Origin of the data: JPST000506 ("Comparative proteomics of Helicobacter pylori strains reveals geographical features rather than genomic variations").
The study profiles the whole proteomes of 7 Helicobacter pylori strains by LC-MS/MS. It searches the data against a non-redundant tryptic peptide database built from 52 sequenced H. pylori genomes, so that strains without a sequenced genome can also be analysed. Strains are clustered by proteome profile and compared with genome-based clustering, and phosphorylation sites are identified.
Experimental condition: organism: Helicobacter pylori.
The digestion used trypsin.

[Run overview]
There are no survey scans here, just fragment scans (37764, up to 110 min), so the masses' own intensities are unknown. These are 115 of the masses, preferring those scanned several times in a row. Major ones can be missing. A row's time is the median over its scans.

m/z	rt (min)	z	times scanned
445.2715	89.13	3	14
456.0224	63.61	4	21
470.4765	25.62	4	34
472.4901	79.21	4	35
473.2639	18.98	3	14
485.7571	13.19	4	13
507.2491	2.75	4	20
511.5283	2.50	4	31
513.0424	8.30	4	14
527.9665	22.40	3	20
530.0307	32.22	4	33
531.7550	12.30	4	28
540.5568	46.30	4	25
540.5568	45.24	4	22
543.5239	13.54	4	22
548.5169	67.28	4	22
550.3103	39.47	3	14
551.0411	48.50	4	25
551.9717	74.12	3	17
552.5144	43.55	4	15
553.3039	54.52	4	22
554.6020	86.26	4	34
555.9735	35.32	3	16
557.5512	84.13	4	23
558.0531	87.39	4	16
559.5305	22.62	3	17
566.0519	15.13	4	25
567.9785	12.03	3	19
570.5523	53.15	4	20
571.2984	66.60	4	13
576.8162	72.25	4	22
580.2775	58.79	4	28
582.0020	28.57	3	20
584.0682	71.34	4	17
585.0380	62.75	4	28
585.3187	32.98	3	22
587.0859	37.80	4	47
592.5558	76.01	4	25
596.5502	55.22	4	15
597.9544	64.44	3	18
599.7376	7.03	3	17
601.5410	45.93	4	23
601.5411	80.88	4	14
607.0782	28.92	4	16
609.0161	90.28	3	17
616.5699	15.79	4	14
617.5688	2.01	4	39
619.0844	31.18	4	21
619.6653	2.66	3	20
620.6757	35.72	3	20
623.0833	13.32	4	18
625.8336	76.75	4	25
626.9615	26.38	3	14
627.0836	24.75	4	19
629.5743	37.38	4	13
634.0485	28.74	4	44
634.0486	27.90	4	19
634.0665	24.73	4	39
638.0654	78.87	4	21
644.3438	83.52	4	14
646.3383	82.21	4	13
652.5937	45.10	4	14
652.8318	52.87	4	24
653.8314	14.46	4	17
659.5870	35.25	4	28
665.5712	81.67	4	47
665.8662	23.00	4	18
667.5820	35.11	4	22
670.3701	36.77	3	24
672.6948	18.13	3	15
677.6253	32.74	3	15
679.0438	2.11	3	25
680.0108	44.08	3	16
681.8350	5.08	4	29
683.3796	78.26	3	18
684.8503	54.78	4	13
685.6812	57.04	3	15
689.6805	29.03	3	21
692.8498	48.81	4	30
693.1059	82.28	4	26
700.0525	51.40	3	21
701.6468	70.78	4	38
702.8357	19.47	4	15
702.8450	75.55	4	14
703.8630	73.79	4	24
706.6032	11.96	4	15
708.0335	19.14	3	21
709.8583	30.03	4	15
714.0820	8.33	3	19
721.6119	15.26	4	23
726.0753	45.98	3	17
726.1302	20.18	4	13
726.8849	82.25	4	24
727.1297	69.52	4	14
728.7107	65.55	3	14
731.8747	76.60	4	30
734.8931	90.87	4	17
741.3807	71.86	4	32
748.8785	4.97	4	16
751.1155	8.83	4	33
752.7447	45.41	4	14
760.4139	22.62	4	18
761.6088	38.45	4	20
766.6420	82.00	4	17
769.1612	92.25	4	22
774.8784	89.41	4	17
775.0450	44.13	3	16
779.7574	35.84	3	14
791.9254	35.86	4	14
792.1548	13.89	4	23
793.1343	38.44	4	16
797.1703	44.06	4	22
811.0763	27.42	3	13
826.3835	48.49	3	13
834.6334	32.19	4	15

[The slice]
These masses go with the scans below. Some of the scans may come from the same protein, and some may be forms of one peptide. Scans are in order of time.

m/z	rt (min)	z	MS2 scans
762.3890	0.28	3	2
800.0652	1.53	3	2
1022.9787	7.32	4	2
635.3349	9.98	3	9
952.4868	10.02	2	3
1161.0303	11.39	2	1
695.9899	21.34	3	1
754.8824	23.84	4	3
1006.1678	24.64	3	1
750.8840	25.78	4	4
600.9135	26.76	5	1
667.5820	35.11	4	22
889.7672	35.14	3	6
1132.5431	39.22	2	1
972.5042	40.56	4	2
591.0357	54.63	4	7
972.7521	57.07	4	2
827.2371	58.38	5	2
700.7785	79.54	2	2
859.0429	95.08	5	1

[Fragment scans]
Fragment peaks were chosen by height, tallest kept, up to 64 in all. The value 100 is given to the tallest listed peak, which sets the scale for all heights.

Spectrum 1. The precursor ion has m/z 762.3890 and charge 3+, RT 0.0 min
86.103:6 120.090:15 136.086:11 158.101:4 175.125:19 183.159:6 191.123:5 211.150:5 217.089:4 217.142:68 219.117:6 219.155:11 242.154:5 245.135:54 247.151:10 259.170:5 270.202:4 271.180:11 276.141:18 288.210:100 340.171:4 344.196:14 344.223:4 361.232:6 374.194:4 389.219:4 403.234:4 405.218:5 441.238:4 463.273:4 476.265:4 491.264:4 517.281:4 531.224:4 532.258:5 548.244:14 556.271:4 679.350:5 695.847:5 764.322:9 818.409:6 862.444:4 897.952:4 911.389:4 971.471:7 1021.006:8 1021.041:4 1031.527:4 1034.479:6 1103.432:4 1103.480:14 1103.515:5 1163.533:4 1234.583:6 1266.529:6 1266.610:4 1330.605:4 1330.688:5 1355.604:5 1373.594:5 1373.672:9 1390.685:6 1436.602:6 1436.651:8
Peak identities:
- 403.23: y3 +DLR
- 679.35: y5 +FE
- 340.17: y5(2+)
- 1390.69: y11
- 695.85: y11(2+)
- 862.44: y14(2+) +GLY
- 897.95: y15(2+) +A
- 971.47: y16(2+) +F
- 1021.04: y17(2+) +V
- 344.20: b3 +PFV
- 491.26: b4 +F
- 271.18: y2-NH3
- 818.41: y6-NH3
- 1034.48: y8-NH3
- 1163.53: y9-NH3
- 1373.67: y11-NH3
Top candidate: PFVFAGLYPIETDRFEDLR (90%)

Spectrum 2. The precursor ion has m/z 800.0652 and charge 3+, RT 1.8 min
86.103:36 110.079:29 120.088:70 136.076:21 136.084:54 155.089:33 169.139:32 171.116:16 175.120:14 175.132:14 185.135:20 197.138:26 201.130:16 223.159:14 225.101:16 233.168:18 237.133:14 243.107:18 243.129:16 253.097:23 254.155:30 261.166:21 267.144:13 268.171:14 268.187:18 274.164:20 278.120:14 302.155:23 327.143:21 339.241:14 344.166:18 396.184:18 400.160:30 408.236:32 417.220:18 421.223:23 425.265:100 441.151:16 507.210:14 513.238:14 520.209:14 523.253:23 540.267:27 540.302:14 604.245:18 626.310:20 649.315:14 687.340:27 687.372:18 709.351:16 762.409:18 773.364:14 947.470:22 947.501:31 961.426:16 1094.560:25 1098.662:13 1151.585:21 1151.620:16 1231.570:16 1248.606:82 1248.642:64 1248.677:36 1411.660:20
Peak identities:
- 175.12: y1 +R
- 425.27: y3 +HL
- 947.50: y7
- 1094.56: y8 +F
- 1151.59: y9 +G
- 1248.64: y10 +P
- 171.12: b2 +LG
- 268.17: b3 +P
- 408.24: y3-NH3
- 523.25: y4-NH3
- 400.16: internal-FDH
- 136.08: imm(Y)
Top candidate: LGPVYTNQNYPGFFIFDHLR (90%)

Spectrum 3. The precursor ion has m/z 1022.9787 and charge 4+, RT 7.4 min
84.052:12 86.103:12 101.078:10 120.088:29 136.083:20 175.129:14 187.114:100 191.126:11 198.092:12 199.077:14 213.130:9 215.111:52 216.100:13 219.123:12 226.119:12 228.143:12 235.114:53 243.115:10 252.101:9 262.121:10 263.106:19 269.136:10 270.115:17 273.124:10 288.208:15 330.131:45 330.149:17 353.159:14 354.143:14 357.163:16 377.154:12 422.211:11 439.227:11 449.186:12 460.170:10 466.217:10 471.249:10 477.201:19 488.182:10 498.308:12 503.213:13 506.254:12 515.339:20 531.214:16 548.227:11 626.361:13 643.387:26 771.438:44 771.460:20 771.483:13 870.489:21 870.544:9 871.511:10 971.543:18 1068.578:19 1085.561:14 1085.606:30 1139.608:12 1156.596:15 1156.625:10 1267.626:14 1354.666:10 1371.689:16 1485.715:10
Peak identities:
- 288.21: y2 +LR
- 515.34: y4 +NI
- 643.39: y5 +Q
- 771.44: y6 +Q
- 1085.61: y9 +NTV
- 1156.63: y10 +A
- 330.13: b3 +DVD
- 477.20: b4 +F
- 548.23: b5 +A
- 498.31: y4-NH3
- 626.36: y5-NH3
- 1068.58: y9-NH3
- 1139.61: y10-NH3
Top candidate: DVDFAEESANFNKNN[Deamidated]ILAQSGSYAMSQANTVQQNILR (20%); DVDFAEESANFNKN[Deamidated]NILAQSGSYAMSQANTVQQNILR (15%); DVDFAEESAN[Deamidated]FNKNNILAQSGSYAMSQANTVQQNILR (15%); DVDFAEESANFN[Deamidated]KNNILAQSGSYAMSQANTVQQNILR (15%)

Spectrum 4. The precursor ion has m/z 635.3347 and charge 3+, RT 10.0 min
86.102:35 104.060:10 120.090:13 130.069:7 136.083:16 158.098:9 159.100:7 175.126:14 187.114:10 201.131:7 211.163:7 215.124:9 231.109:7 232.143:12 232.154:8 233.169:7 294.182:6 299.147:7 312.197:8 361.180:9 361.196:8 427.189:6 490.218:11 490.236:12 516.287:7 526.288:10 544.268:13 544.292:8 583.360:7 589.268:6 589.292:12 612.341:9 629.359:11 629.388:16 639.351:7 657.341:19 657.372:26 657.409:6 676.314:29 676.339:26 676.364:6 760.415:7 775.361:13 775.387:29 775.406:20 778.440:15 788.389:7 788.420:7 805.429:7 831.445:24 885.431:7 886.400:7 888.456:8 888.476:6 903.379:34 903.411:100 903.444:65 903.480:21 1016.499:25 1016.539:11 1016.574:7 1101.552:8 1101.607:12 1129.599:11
Peak identities:
- 232.14: y2 +GR
- 361.18: y3 +E
- 490.22: y4 +E
- 589.29: y5 +V
- 676.31: y6 +S
- 775.39: y7 +V
- 888.48: y8 +L
- 544.29: b5
- 657.37: b6 +L
- 788.42: b7 +M
- 903.44: b8 +D
- 1016.54: b9 +L
- 1129.60: b10 +L
- 639.35: b6-H2O
- 885.43: b8-H2O
- 886.40: b8-NH3
- 516.29: a5
- 760.42: a7
- 1101.61: a10
Top candidate: RVNSSLMDLLVSVEEGR (99%)

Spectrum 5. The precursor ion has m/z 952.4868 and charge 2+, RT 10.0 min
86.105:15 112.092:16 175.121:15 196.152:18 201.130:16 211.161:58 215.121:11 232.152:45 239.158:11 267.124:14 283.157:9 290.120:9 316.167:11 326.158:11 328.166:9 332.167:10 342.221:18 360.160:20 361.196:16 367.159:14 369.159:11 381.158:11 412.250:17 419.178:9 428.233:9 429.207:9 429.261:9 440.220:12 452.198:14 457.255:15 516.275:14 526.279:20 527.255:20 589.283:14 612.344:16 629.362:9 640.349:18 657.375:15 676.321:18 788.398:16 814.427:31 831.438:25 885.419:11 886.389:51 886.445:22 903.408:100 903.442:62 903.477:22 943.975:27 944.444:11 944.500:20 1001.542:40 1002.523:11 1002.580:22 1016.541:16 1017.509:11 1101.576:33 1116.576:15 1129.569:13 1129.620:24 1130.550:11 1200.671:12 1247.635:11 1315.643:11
The same neutral mass as scan 4, in a different charge state and at about the same time. Recurring here: that scan's b6, b8, b9, b10, y5 and y6.
Peak identities:
- 175.12: y1 +R
- 589.28: y5
- 676.32: y6 +S
- 1116.58: y10
- 1247.64: y11 +M
- 457.26: b4
- 657.38: b6 +SL
- 788.40: b7 +M
- 903.44: b8 +D
- 1016.54: b9 +L
- 1129.62: b10 +L
- 440.22: b4-NH3
- 526.28: b5-H2O
- 527.26: b5-NH3
- 640.35: b6-NH3
- 885.42: b8-H2O
- 342.22: a3
- 429.26: a4
- 943.98: prec-NH3(2+)
- 332.17: internal-SLM
- 360.16: internal-LMD
Top candidate: RVNSSLMDLLVSVEEGR (99%)

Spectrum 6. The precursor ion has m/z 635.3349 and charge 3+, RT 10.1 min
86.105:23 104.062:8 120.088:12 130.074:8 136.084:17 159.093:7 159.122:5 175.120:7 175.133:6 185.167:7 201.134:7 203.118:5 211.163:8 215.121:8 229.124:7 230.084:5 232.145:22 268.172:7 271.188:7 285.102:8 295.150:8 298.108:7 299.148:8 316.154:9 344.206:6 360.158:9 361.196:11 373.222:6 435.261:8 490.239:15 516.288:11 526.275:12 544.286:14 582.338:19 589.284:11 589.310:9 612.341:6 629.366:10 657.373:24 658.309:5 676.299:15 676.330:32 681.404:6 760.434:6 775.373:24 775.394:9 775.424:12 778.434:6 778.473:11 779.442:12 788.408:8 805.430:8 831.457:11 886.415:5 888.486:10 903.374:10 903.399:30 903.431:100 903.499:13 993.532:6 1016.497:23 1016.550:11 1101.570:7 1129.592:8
Same precursor as scan 4 and at about the same time. The peaks in common include scan 4's b6, b7, b8, b10, y5, y6, y7 and y8.
Peak identities:
- 175.12: y1 +R
- 589.28: y5
- 295.15: y5(2+)
- 676.33: y6 +S
- 775.39: y7 +V
- 888.49: y8 +L
- 544.29: b5
- 657.37: b6 +L
- 788.41: b7 +M
- 903.43: b8 +D
- 1129.59: b10 +LL
- 658.31: y6-H2O
- 526.28: b5-H2O
- 886.42: b8-NH3
- 516.29: a5
- 360.16: internal-LMD
Top candidate: RVNSSLMDLLVSVEEGR (99%)

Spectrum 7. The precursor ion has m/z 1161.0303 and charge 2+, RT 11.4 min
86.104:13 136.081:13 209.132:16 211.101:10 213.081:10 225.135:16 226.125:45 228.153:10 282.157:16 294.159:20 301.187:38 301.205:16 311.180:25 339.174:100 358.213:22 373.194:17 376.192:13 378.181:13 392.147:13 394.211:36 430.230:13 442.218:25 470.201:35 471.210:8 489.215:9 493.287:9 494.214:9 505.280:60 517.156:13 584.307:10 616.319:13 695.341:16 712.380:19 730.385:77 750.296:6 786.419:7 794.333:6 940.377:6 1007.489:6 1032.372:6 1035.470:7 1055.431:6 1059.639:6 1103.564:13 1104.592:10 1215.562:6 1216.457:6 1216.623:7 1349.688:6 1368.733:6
Peak identities:
- 301.19: y3 +PGK
- 358.21: y4 +G
- 505.28: y5 +F
- 730.39: y7 +PQ
- 470.20: b5
- 616.32: y6-NH3
Top candidate: [Gln->pyro-Glu]-QLGGMLNNYDEPYLPQFGPGK (90%)

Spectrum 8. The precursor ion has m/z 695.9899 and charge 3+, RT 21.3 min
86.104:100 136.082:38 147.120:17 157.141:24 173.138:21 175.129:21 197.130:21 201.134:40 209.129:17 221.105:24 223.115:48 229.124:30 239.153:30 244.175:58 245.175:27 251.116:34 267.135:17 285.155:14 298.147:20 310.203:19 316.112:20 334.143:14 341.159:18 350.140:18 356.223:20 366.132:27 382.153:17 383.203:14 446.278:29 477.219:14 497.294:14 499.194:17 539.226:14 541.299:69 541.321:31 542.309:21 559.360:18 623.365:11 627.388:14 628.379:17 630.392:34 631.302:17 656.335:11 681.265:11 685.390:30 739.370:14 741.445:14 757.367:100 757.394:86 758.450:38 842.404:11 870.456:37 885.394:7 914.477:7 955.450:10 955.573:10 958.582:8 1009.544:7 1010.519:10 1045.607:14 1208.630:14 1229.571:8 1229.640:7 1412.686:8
Peak identities:
- 446.28: y4
- 559.36: y5 +I
- 630.39: y6 +A
- 758.45: y7 +Q
- 958.58: y9 +SL
- 1045.61: y10 +S
- 366.13: b3 +SYD
Top candidate: SYDMSYMYSSLQAISAIR (90%)

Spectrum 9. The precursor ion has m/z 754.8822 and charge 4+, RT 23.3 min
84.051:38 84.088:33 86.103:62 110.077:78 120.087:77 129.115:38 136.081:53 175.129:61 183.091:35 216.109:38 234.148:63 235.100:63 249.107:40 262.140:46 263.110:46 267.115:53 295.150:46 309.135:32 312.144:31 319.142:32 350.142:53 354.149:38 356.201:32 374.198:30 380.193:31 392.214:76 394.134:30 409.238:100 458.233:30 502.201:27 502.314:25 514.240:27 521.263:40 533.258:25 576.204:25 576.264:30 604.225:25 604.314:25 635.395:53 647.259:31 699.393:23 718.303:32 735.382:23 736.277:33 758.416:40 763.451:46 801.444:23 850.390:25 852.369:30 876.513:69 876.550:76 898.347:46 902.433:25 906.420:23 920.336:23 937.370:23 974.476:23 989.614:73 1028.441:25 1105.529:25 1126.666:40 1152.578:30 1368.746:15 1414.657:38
Peak identities:
- 409.24: y3 +PHR
- 635.40: y5 +IL
- 763.45: y6 +Q
- 876.55: y7 +L
- 989.61: y8 +I
- 1126.67: y9 +H
- 898.35: b7
- 902.43: b22(3+)
- 295.15: y2-NH3
Top candidate: M[Oxidation]EQNHQNLQSQFFIEHILQILPHR (90%)

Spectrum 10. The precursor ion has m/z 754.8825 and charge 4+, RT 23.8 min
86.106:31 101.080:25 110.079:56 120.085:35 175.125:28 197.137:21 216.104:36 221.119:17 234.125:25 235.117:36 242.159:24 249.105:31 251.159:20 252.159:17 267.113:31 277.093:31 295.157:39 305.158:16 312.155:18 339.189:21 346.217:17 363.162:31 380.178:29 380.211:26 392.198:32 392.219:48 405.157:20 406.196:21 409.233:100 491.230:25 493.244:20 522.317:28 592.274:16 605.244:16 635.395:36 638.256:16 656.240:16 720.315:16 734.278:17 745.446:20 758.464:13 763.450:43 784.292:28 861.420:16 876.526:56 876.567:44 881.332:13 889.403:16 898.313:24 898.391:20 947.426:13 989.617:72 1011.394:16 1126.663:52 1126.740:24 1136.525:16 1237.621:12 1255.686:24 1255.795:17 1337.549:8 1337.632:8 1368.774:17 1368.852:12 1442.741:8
The same precursor as scan 9. The peaks in common include that scan's y3, y5, y6, y8 and y9.
Peak identities:
- 409.23: y3 +PHR
- 522.32: y4 +L
- 635.40: y5 +I
- 763.45: y6 +Q
- 876.53: y7 +L
- 989.62: y8 +I
- 1126.66: y9 +H
- 1368.77: y11 +IE
- 656.24: b5
- 784.29: b6 +Q
- 295.16: y2-NH3
- 392.20: y3-NH3
- 881.33: b7-NH3
- 947.43: b8-CH4SO
- 605.24: b10-NH3(2+)
- 1337.55: b11-NH3
- 363.16: internal-SQF
- 493.24: internal-HQNL
Top candidate: M[Oxidation]EQNHQNLQSQFFIEHILQILPHR (90%)

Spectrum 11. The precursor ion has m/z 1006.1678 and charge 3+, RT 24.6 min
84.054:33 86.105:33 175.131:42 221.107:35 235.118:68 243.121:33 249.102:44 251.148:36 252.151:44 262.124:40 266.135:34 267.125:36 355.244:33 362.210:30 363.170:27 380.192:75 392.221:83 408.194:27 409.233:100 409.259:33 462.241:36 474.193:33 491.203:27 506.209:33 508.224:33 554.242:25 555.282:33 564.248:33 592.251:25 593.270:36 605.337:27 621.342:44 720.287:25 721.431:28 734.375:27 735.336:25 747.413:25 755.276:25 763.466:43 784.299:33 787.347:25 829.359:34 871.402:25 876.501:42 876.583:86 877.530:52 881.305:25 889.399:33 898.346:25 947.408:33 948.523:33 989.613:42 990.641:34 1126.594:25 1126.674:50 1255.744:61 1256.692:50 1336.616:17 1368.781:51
Same neutral mass as scan 9, in a different charge state. Shared peaks include that scan's b7, y3, y6, y8 and y9.
Peak identities:
- 409.23: y3 +PHR
- 763.47: y6 +QIL
- 989.61: y8 +IL
- 1126.67: y9 +H
- 1255.74: y10 +E
- 784.30: b6
- 898.35: b7 +N
- 881.31: b7-NH3
Top candidate: M[Oxidation]EQNHQNLQSQFFIEHILQILPHR (90%)

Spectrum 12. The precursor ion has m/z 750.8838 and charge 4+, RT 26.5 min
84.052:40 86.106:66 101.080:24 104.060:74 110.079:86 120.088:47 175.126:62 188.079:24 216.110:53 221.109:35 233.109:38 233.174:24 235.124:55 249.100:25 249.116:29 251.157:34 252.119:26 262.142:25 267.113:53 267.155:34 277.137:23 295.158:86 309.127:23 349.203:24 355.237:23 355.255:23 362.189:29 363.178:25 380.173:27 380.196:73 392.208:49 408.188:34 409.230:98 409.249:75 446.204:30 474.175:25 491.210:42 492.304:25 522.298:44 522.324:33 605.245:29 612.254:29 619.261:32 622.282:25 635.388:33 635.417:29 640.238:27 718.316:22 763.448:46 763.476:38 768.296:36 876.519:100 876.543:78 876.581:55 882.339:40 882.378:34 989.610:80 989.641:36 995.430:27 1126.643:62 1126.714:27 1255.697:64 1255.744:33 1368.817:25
Peak identities:
- 409.23: y3 +PHR
- 522.32: y4 +L
- 635.39: y5 +I
- 763.45: y6 +Q
- 876.54: y7 +L
- 989.61: y8 +I
- 1255.74: y10 +EH
- 1368.82: y11 +I
- 640.24: b5
- 768.30: b6 +Q
- 882.34: b7 +N
- 995.43: b8 +L
- 392.21: y3-NH3
Top candidate: [Acetyl]-M[Oxidation]EPSHQNLQSQFFIEHILQILPHR (90%); MEQNHQNLQSQFFIEHILQILPHR (10%)
More than one sequence is compatible with the scan.

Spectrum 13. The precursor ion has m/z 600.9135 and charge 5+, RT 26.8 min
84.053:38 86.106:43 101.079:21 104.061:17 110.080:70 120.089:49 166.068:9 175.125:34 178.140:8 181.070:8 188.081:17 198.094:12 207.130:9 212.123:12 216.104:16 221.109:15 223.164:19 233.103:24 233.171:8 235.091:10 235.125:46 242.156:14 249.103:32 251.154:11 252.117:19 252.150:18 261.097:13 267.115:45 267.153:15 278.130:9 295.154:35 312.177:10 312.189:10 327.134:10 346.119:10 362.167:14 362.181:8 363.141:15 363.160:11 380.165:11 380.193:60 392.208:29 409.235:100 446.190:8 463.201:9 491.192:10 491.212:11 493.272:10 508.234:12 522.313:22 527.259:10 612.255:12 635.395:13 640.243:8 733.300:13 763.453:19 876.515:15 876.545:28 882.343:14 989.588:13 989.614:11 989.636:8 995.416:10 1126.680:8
Peak identities:
- 312.18: y2 +HR
- 409.24: y3 +P
- 522.31: y4 +L
- 635.40: y5 +I
- 763.45: y6 +Q
- 876.55: y7 +L
- 989.64: y8 +I
- 1126.68: y9 +H
- 640.24: b5
- 882.34: b7 +QN
- 295.15: y2-NH3
- 392.21: y3-NH3
- 612.26: a5
- 362.18: internal-IEH-H2O
- 380.17: internal-QNH
- 380.19: internal-IEH
- 493.27: internal-IEHI
- 527.26: internal-FIEH
Top candidate: MEQNHQNLQSQFFIEHILQILPHR (45%); [Acetyl]-M[Oxidation]EPSHQNLQSQFFIEHILQILPHR (45%)
More than one sequence is compatible with the scan.

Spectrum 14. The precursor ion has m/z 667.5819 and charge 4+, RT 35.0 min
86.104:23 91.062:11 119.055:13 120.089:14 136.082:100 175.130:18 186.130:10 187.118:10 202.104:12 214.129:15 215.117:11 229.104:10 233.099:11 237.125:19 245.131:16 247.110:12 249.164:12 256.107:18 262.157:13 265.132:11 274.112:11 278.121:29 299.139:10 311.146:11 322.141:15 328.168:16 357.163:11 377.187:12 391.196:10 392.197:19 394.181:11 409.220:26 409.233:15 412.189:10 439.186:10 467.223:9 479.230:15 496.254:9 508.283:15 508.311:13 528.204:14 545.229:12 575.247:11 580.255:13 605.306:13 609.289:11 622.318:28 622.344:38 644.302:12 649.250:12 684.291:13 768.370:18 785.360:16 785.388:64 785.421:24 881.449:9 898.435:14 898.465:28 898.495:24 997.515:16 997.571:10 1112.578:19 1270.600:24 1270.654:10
Peak identities:
- 409.22: y3 +FSR
- 508.28: y4 +V
- 622.32: y5 +N
- 785.39: y6 +Y
- 898.47: y7 +L
- 1112.58: y9 +DV
- 1270.65: y11 +GT
- 545.23: b5
- 644.30: b6 +V
- 392.20: y3-NH3
- 605.31: y5-NH3
- 768.37: y6-NH3
- 881.45: y7-NH3
- 299.14: b3-H2O
- 528.20: b5-NH3
- 684.29: b7-NH3
- 322.14: internal-TYG
- 391.20: internal-LYN
Top candidate: STQNNVGLYTYGVGTDVLYNVFSR (40%)

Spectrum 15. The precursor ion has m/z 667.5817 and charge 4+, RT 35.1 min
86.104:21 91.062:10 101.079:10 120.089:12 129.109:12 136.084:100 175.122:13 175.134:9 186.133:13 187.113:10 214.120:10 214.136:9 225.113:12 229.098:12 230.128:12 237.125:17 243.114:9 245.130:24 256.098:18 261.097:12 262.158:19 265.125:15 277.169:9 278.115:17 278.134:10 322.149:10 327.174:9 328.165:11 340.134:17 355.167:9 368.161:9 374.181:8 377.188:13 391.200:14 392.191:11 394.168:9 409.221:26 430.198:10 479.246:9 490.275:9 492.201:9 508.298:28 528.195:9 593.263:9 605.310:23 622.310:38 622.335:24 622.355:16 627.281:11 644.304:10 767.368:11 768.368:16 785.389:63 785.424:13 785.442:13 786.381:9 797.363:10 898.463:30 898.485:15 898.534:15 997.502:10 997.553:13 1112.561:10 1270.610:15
Peak identities:
- 175.12: y1 +R
- 409.22: y3 +FS
- 508.30: y4 +V
- 622.34: y5 +N
- 785.39: y6 +Y
- 898.49: y7 +L
- 997.55: y8 +V
- 644.30: b6
- 245.13: y2-NH3
- 392.19: y3-NH3
- 490.28: y4-H2O
- 605.31: y5-NH3
- 768.37: y6-NH3
- 627.28: b6-NH3
- 214.12: internal-GVG
- 328.17: internal-NNV
- 391.20: internal-LYN
Top candidate: STQNNVGLYTYGVGTDVLYNVFSR (40%)

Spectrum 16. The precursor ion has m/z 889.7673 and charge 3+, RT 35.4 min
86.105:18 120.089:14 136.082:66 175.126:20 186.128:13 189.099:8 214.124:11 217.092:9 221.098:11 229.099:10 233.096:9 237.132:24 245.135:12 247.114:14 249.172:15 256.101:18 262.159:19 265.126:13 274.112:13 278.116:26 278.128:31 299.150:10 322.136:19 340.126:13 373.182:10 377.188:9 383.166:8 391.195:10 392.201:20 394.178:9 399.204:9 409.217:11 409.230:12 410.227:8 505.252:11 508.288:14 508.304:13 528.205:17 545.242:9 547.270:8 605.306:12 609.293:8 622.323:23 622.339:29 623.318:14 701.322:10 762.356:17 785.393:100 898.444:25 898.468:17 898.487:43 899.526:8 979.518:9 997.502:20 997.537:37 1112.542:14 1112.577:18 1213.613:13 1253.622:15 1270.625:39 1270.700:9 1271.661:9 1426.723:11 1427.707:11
Peak identities:
- 409.22: y3 +FSR
- 508.29: y4 +V
- 622.32: y5 +N
- 785.39: y6 +Y
- 898.49: y7 +L
- 997.54: y8 +V
- 1112.58: y9 +D
- 1213.61: y10 +T
- 1270.63: y11 +G
- 1426.72: y13 +GV
- 545.24: b5
- 701.32: b7 +VG
- 605.31: y5-NH3
- 979.52: y8-H2O
- 1253.62: y11-NH3
- 528.21: b5-NH3
- 322.14: internal-TYG
- 391.20: internal-LYN
Top candidate: STQNNVGLYTYGVGTDVLYNVFSR (75%)

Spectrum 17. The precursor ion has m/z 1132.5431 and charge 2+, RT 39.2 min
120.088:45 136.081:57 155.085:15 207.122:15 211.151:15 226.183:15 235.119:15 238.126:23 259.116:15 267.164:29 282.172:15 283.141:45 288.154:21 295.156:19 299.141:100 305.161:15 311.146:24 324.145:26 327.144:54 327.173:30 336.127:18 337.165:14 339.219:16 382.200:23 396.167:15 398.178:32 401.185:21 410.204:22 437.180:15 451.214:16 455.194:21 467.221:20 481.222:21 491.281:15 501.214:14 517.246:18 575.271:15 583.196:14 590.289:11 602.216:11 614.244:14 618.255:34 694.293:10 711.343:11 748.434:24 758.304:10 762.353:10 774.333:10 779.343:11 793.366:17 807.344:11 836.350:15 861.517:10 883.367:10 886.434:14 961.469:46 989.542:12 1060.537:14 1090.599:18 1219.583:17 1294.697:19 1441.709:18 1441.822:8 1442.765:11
Peak identities:
- 491.28: y5
- 748.43: y8 +GSL
- 861.52: y9 +L
- 1090.60: y11 +TQ
- 1294.70: y13 +GF
- 327.14: b2 +YY
- 398.18: b3 +A
- 807.34: b6 +FFD
- 299.14: a2
Top candidate: YYAFFDYGFTQLGSLSSAVK (90%)

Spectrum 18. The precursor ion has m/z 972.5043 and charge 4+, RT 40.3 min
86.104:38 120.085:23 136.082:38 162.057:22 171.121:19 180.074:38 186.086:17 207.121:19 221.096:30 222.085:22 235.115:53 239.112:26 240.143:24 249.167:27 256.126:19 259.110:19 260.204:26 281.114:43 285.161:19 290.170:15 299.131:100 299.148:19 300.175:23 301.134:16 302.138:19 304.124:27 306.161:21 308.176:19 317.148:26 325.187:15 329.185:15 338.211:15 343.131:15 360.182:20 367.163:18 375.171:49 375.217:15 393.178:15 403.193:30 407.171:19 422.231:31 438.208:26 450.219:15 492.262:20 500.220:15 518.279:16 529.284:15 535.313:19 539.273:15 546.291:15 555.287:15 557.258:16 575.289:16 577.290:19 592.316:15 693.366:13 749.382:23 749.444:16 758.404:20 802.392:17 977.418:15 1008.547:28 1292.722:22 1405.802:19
Peak identities: none made
Top candidate: unidentified

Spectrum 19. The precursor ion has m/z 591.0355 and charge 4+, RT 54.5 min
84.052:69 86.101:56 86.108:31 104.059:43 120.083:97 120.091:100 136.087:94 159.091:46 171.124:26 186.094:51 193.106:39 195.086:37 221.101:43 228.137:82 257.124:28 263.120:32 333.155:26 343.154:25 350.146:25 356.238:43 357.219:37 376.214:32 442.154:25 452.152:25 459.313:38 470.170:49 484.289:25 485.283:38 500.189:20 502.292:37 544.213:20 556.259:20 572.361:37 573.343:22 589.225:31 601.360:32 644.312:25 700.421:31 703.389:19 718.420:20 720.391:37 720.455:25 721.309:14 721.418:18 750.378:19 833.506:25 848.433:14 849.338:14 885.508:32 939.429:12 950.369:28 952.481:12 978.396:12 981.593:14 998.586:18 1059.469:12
Peak identities: none made
Top candidate: unassigned

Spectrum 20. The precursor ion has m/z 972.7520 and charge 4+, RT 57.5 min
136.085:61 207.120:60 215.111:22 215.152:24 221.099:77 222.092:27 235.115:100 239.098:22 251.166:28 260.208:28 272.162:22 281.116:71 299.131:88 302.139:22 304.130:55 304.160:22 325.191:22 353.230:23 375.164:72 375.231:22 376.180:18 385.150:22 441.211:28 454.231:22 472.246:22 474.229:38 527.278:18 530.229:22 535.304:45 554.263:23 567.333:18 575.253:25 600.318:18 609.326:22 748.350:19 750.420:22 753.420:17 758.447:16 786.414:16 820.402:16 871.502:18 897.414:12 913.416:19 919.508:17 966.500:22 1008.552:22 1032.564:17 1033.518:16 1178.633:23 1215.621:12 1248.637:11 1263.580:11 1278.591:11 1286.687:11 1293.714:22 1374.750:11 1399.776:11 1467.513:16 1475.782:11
Peak identities: none made
Top candidate: no confident match

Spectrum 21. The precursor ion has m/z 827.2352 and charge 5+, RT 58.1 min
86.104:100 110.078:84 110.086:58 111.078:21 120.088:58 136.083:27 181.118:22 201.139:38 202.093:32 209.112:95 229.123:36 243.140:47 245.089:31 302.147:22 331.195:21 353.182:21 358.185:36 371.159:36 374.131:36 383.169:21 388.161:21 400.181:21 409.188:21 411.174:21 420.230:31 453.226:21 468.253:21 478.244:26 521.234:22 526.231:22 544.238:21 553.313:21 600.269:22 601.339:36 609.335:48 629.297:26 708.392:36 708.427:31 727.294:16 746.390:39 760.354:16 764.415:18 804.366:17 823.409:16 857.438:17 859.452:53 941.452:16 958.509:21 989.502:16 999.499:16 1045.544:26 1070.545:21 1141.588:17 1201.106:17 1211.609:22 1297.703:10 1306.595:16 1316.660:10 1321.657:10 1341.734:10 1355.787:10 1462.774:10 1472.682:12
Peak identities:
- 746.39: y6
- 383.17: b4
- 609.34: b6 +LI
- 708.39: b7 +V
- 1045.54: b18(2+)
- 478.24: b5-H2O
- 1070.55: b10-H2O
- 1201.11: b21-H2O(2+)
Top candidate: HASSLIVHQDLFISHYQLLESLVQGSDGVVLDEELLK (60%)

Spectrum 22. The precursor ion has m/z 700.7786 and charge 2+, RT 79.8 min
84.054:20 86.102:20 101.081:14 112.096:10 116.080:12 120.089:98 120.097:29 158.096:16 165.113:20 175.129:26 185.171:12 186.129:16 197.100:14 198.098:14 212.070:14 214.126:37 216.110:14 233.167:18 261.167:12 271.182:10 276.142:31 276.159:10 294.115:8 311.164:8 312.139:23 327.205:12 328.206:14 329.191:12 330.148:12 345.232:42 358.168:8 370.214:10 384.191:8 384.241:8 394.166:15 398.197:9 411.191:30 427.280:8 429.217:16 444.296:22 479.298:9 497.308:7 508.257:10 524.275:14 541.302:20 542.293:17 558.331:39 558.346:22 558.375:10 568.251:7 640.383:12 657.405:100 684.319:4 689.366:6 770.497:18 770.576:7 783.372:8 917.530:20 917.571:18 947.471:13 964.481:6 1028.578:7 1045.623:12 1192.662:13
Peak identities: none made
Top candidate: unidentified

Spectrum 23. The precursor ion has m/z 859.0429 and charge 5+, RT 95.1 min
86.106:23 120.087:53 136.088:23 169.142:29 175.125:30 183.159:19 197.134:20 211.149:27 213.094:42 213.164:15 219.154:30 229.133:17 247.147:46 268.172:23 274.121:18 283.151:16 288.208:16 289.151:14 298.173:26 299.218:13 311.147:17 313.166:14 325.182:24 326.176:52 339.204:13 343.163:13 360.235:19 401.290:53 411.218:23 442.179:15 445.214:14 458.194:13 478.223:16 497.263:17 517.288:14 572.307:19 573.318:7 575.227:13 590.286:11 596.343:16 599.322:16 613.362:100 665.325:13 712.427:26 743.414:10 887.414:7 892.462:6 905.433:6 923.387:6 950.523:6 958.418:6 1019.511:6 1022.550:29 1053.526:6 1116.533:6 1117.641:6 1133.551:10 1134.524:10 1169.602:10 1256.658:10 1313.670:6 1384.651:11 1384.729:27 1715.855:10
Peak identities:
- 288.21: y2 +LR
- 401.29: y3 +L
- 613.36: y5 +PD
- 712.43: y6 +V
- 1256.66: y10
- 1313.67: y11 +G
- 1384.73: y12 +A
- 247.15: b2 +FV
- 1022.55: b10
- 596.34: y5-NH3
- 229.13: b2-H2O
Top candidate: FVLVNAGSYALPLAQSMGYGLDLGC[Carbamidomethyl]LPVAGSFYFVPDLLR (60%)

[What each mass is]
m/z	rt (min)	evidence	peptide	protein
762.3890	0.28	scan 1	PFVFAGLYPIETDRFEDLR	lepA
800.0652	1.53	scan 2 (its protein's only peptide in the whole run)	LGPVYTNQNYPGFFIFDHLR	Ligand-gated channel (A0A438XZG7) (rests on one peptide)
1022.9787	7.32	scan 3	DVDFAEESANFNKNN[Deamidated]ILAQSGSYAMSQANTVQQNILR (only a guess)	flaA, if the peptide is right
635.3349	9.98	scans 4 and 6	RVNSSLMDLLVSVEEGR	bamA
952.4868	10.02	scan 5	RVNSSLMDLLVSVEEGR	bamA
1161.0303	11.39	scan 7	[Gln->pyro-Glu]-QLGGMLNNYDEPYLPQFGPGK	hopG
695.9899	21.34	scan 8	SYDMSYMYSSLQAISAIR	a variant or close relative of ABC transporter permease (A0AB36KA61)
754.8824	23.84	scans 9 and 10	M[Oxidation]EQNHQNLQSQFFIEHILQILPHR	a variant or close relative of fabZ
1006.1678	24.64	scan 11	M[Oxidation]EQNHQNLQSQFFIEHILQILPHR	a variant or close relative of fabZ
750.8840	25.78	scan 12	[Acetyl]-M[Oxidation]EPSHQNLQSQFFIEHILQILPHR	a variant or close relative of fabZ
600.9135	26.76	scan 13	MEQNHQNLQSQFFIEHILQILPHR (only a guess)	a variant or close relative of fabZ, if the peptide is right
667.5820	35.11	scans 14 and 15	STQNNVGLYTYGVGTDVLYNVFSR (only a guess)	-
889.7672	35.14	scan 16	STQNNVGLYTYGVGTDVLYNVFSR (uncertain)	-
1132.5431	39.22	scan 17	YYAFFDYGFTQLGSLSSAVK	hopG
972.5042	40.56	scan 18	unassigned	-
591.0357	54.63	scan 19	unassigned	-
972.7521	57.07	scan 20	unassigned	-
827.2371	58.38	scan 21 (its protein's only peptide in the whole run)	HASSLIVHQDLFISHYQLLESLVQGSDGVVLDEELLK (uncertain)	Indole-3-glycerol phosphate synthase (A0A438PU41), if the peptide is right (rests on one peptide)
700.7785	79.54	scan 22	unassigned	-
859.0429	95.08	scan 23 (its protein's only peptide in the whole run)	FVLVNAGSYALPLAQSMGYGLDLGC[Carbamidomethyl]LPVAGSFYFVPDLLR (uncertain)	mqo, if the peptide is right (rests on one peptide)

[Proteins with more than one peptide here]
- Scans 7 and 17: 2 peptides of Hop family outer membrane protein HopG (hopG, A0AAE7AN09). These scans cover residues 273-293 and 323-342 of its 472 residues.
- Scans 9, 10, 11 and 12: 2 peptides of 3-hydroxyacyl-[acyl-carrier-protein] dehydratase FabZ (fabZ, O25928) or of its close relatives. Scan 13 may belong here too.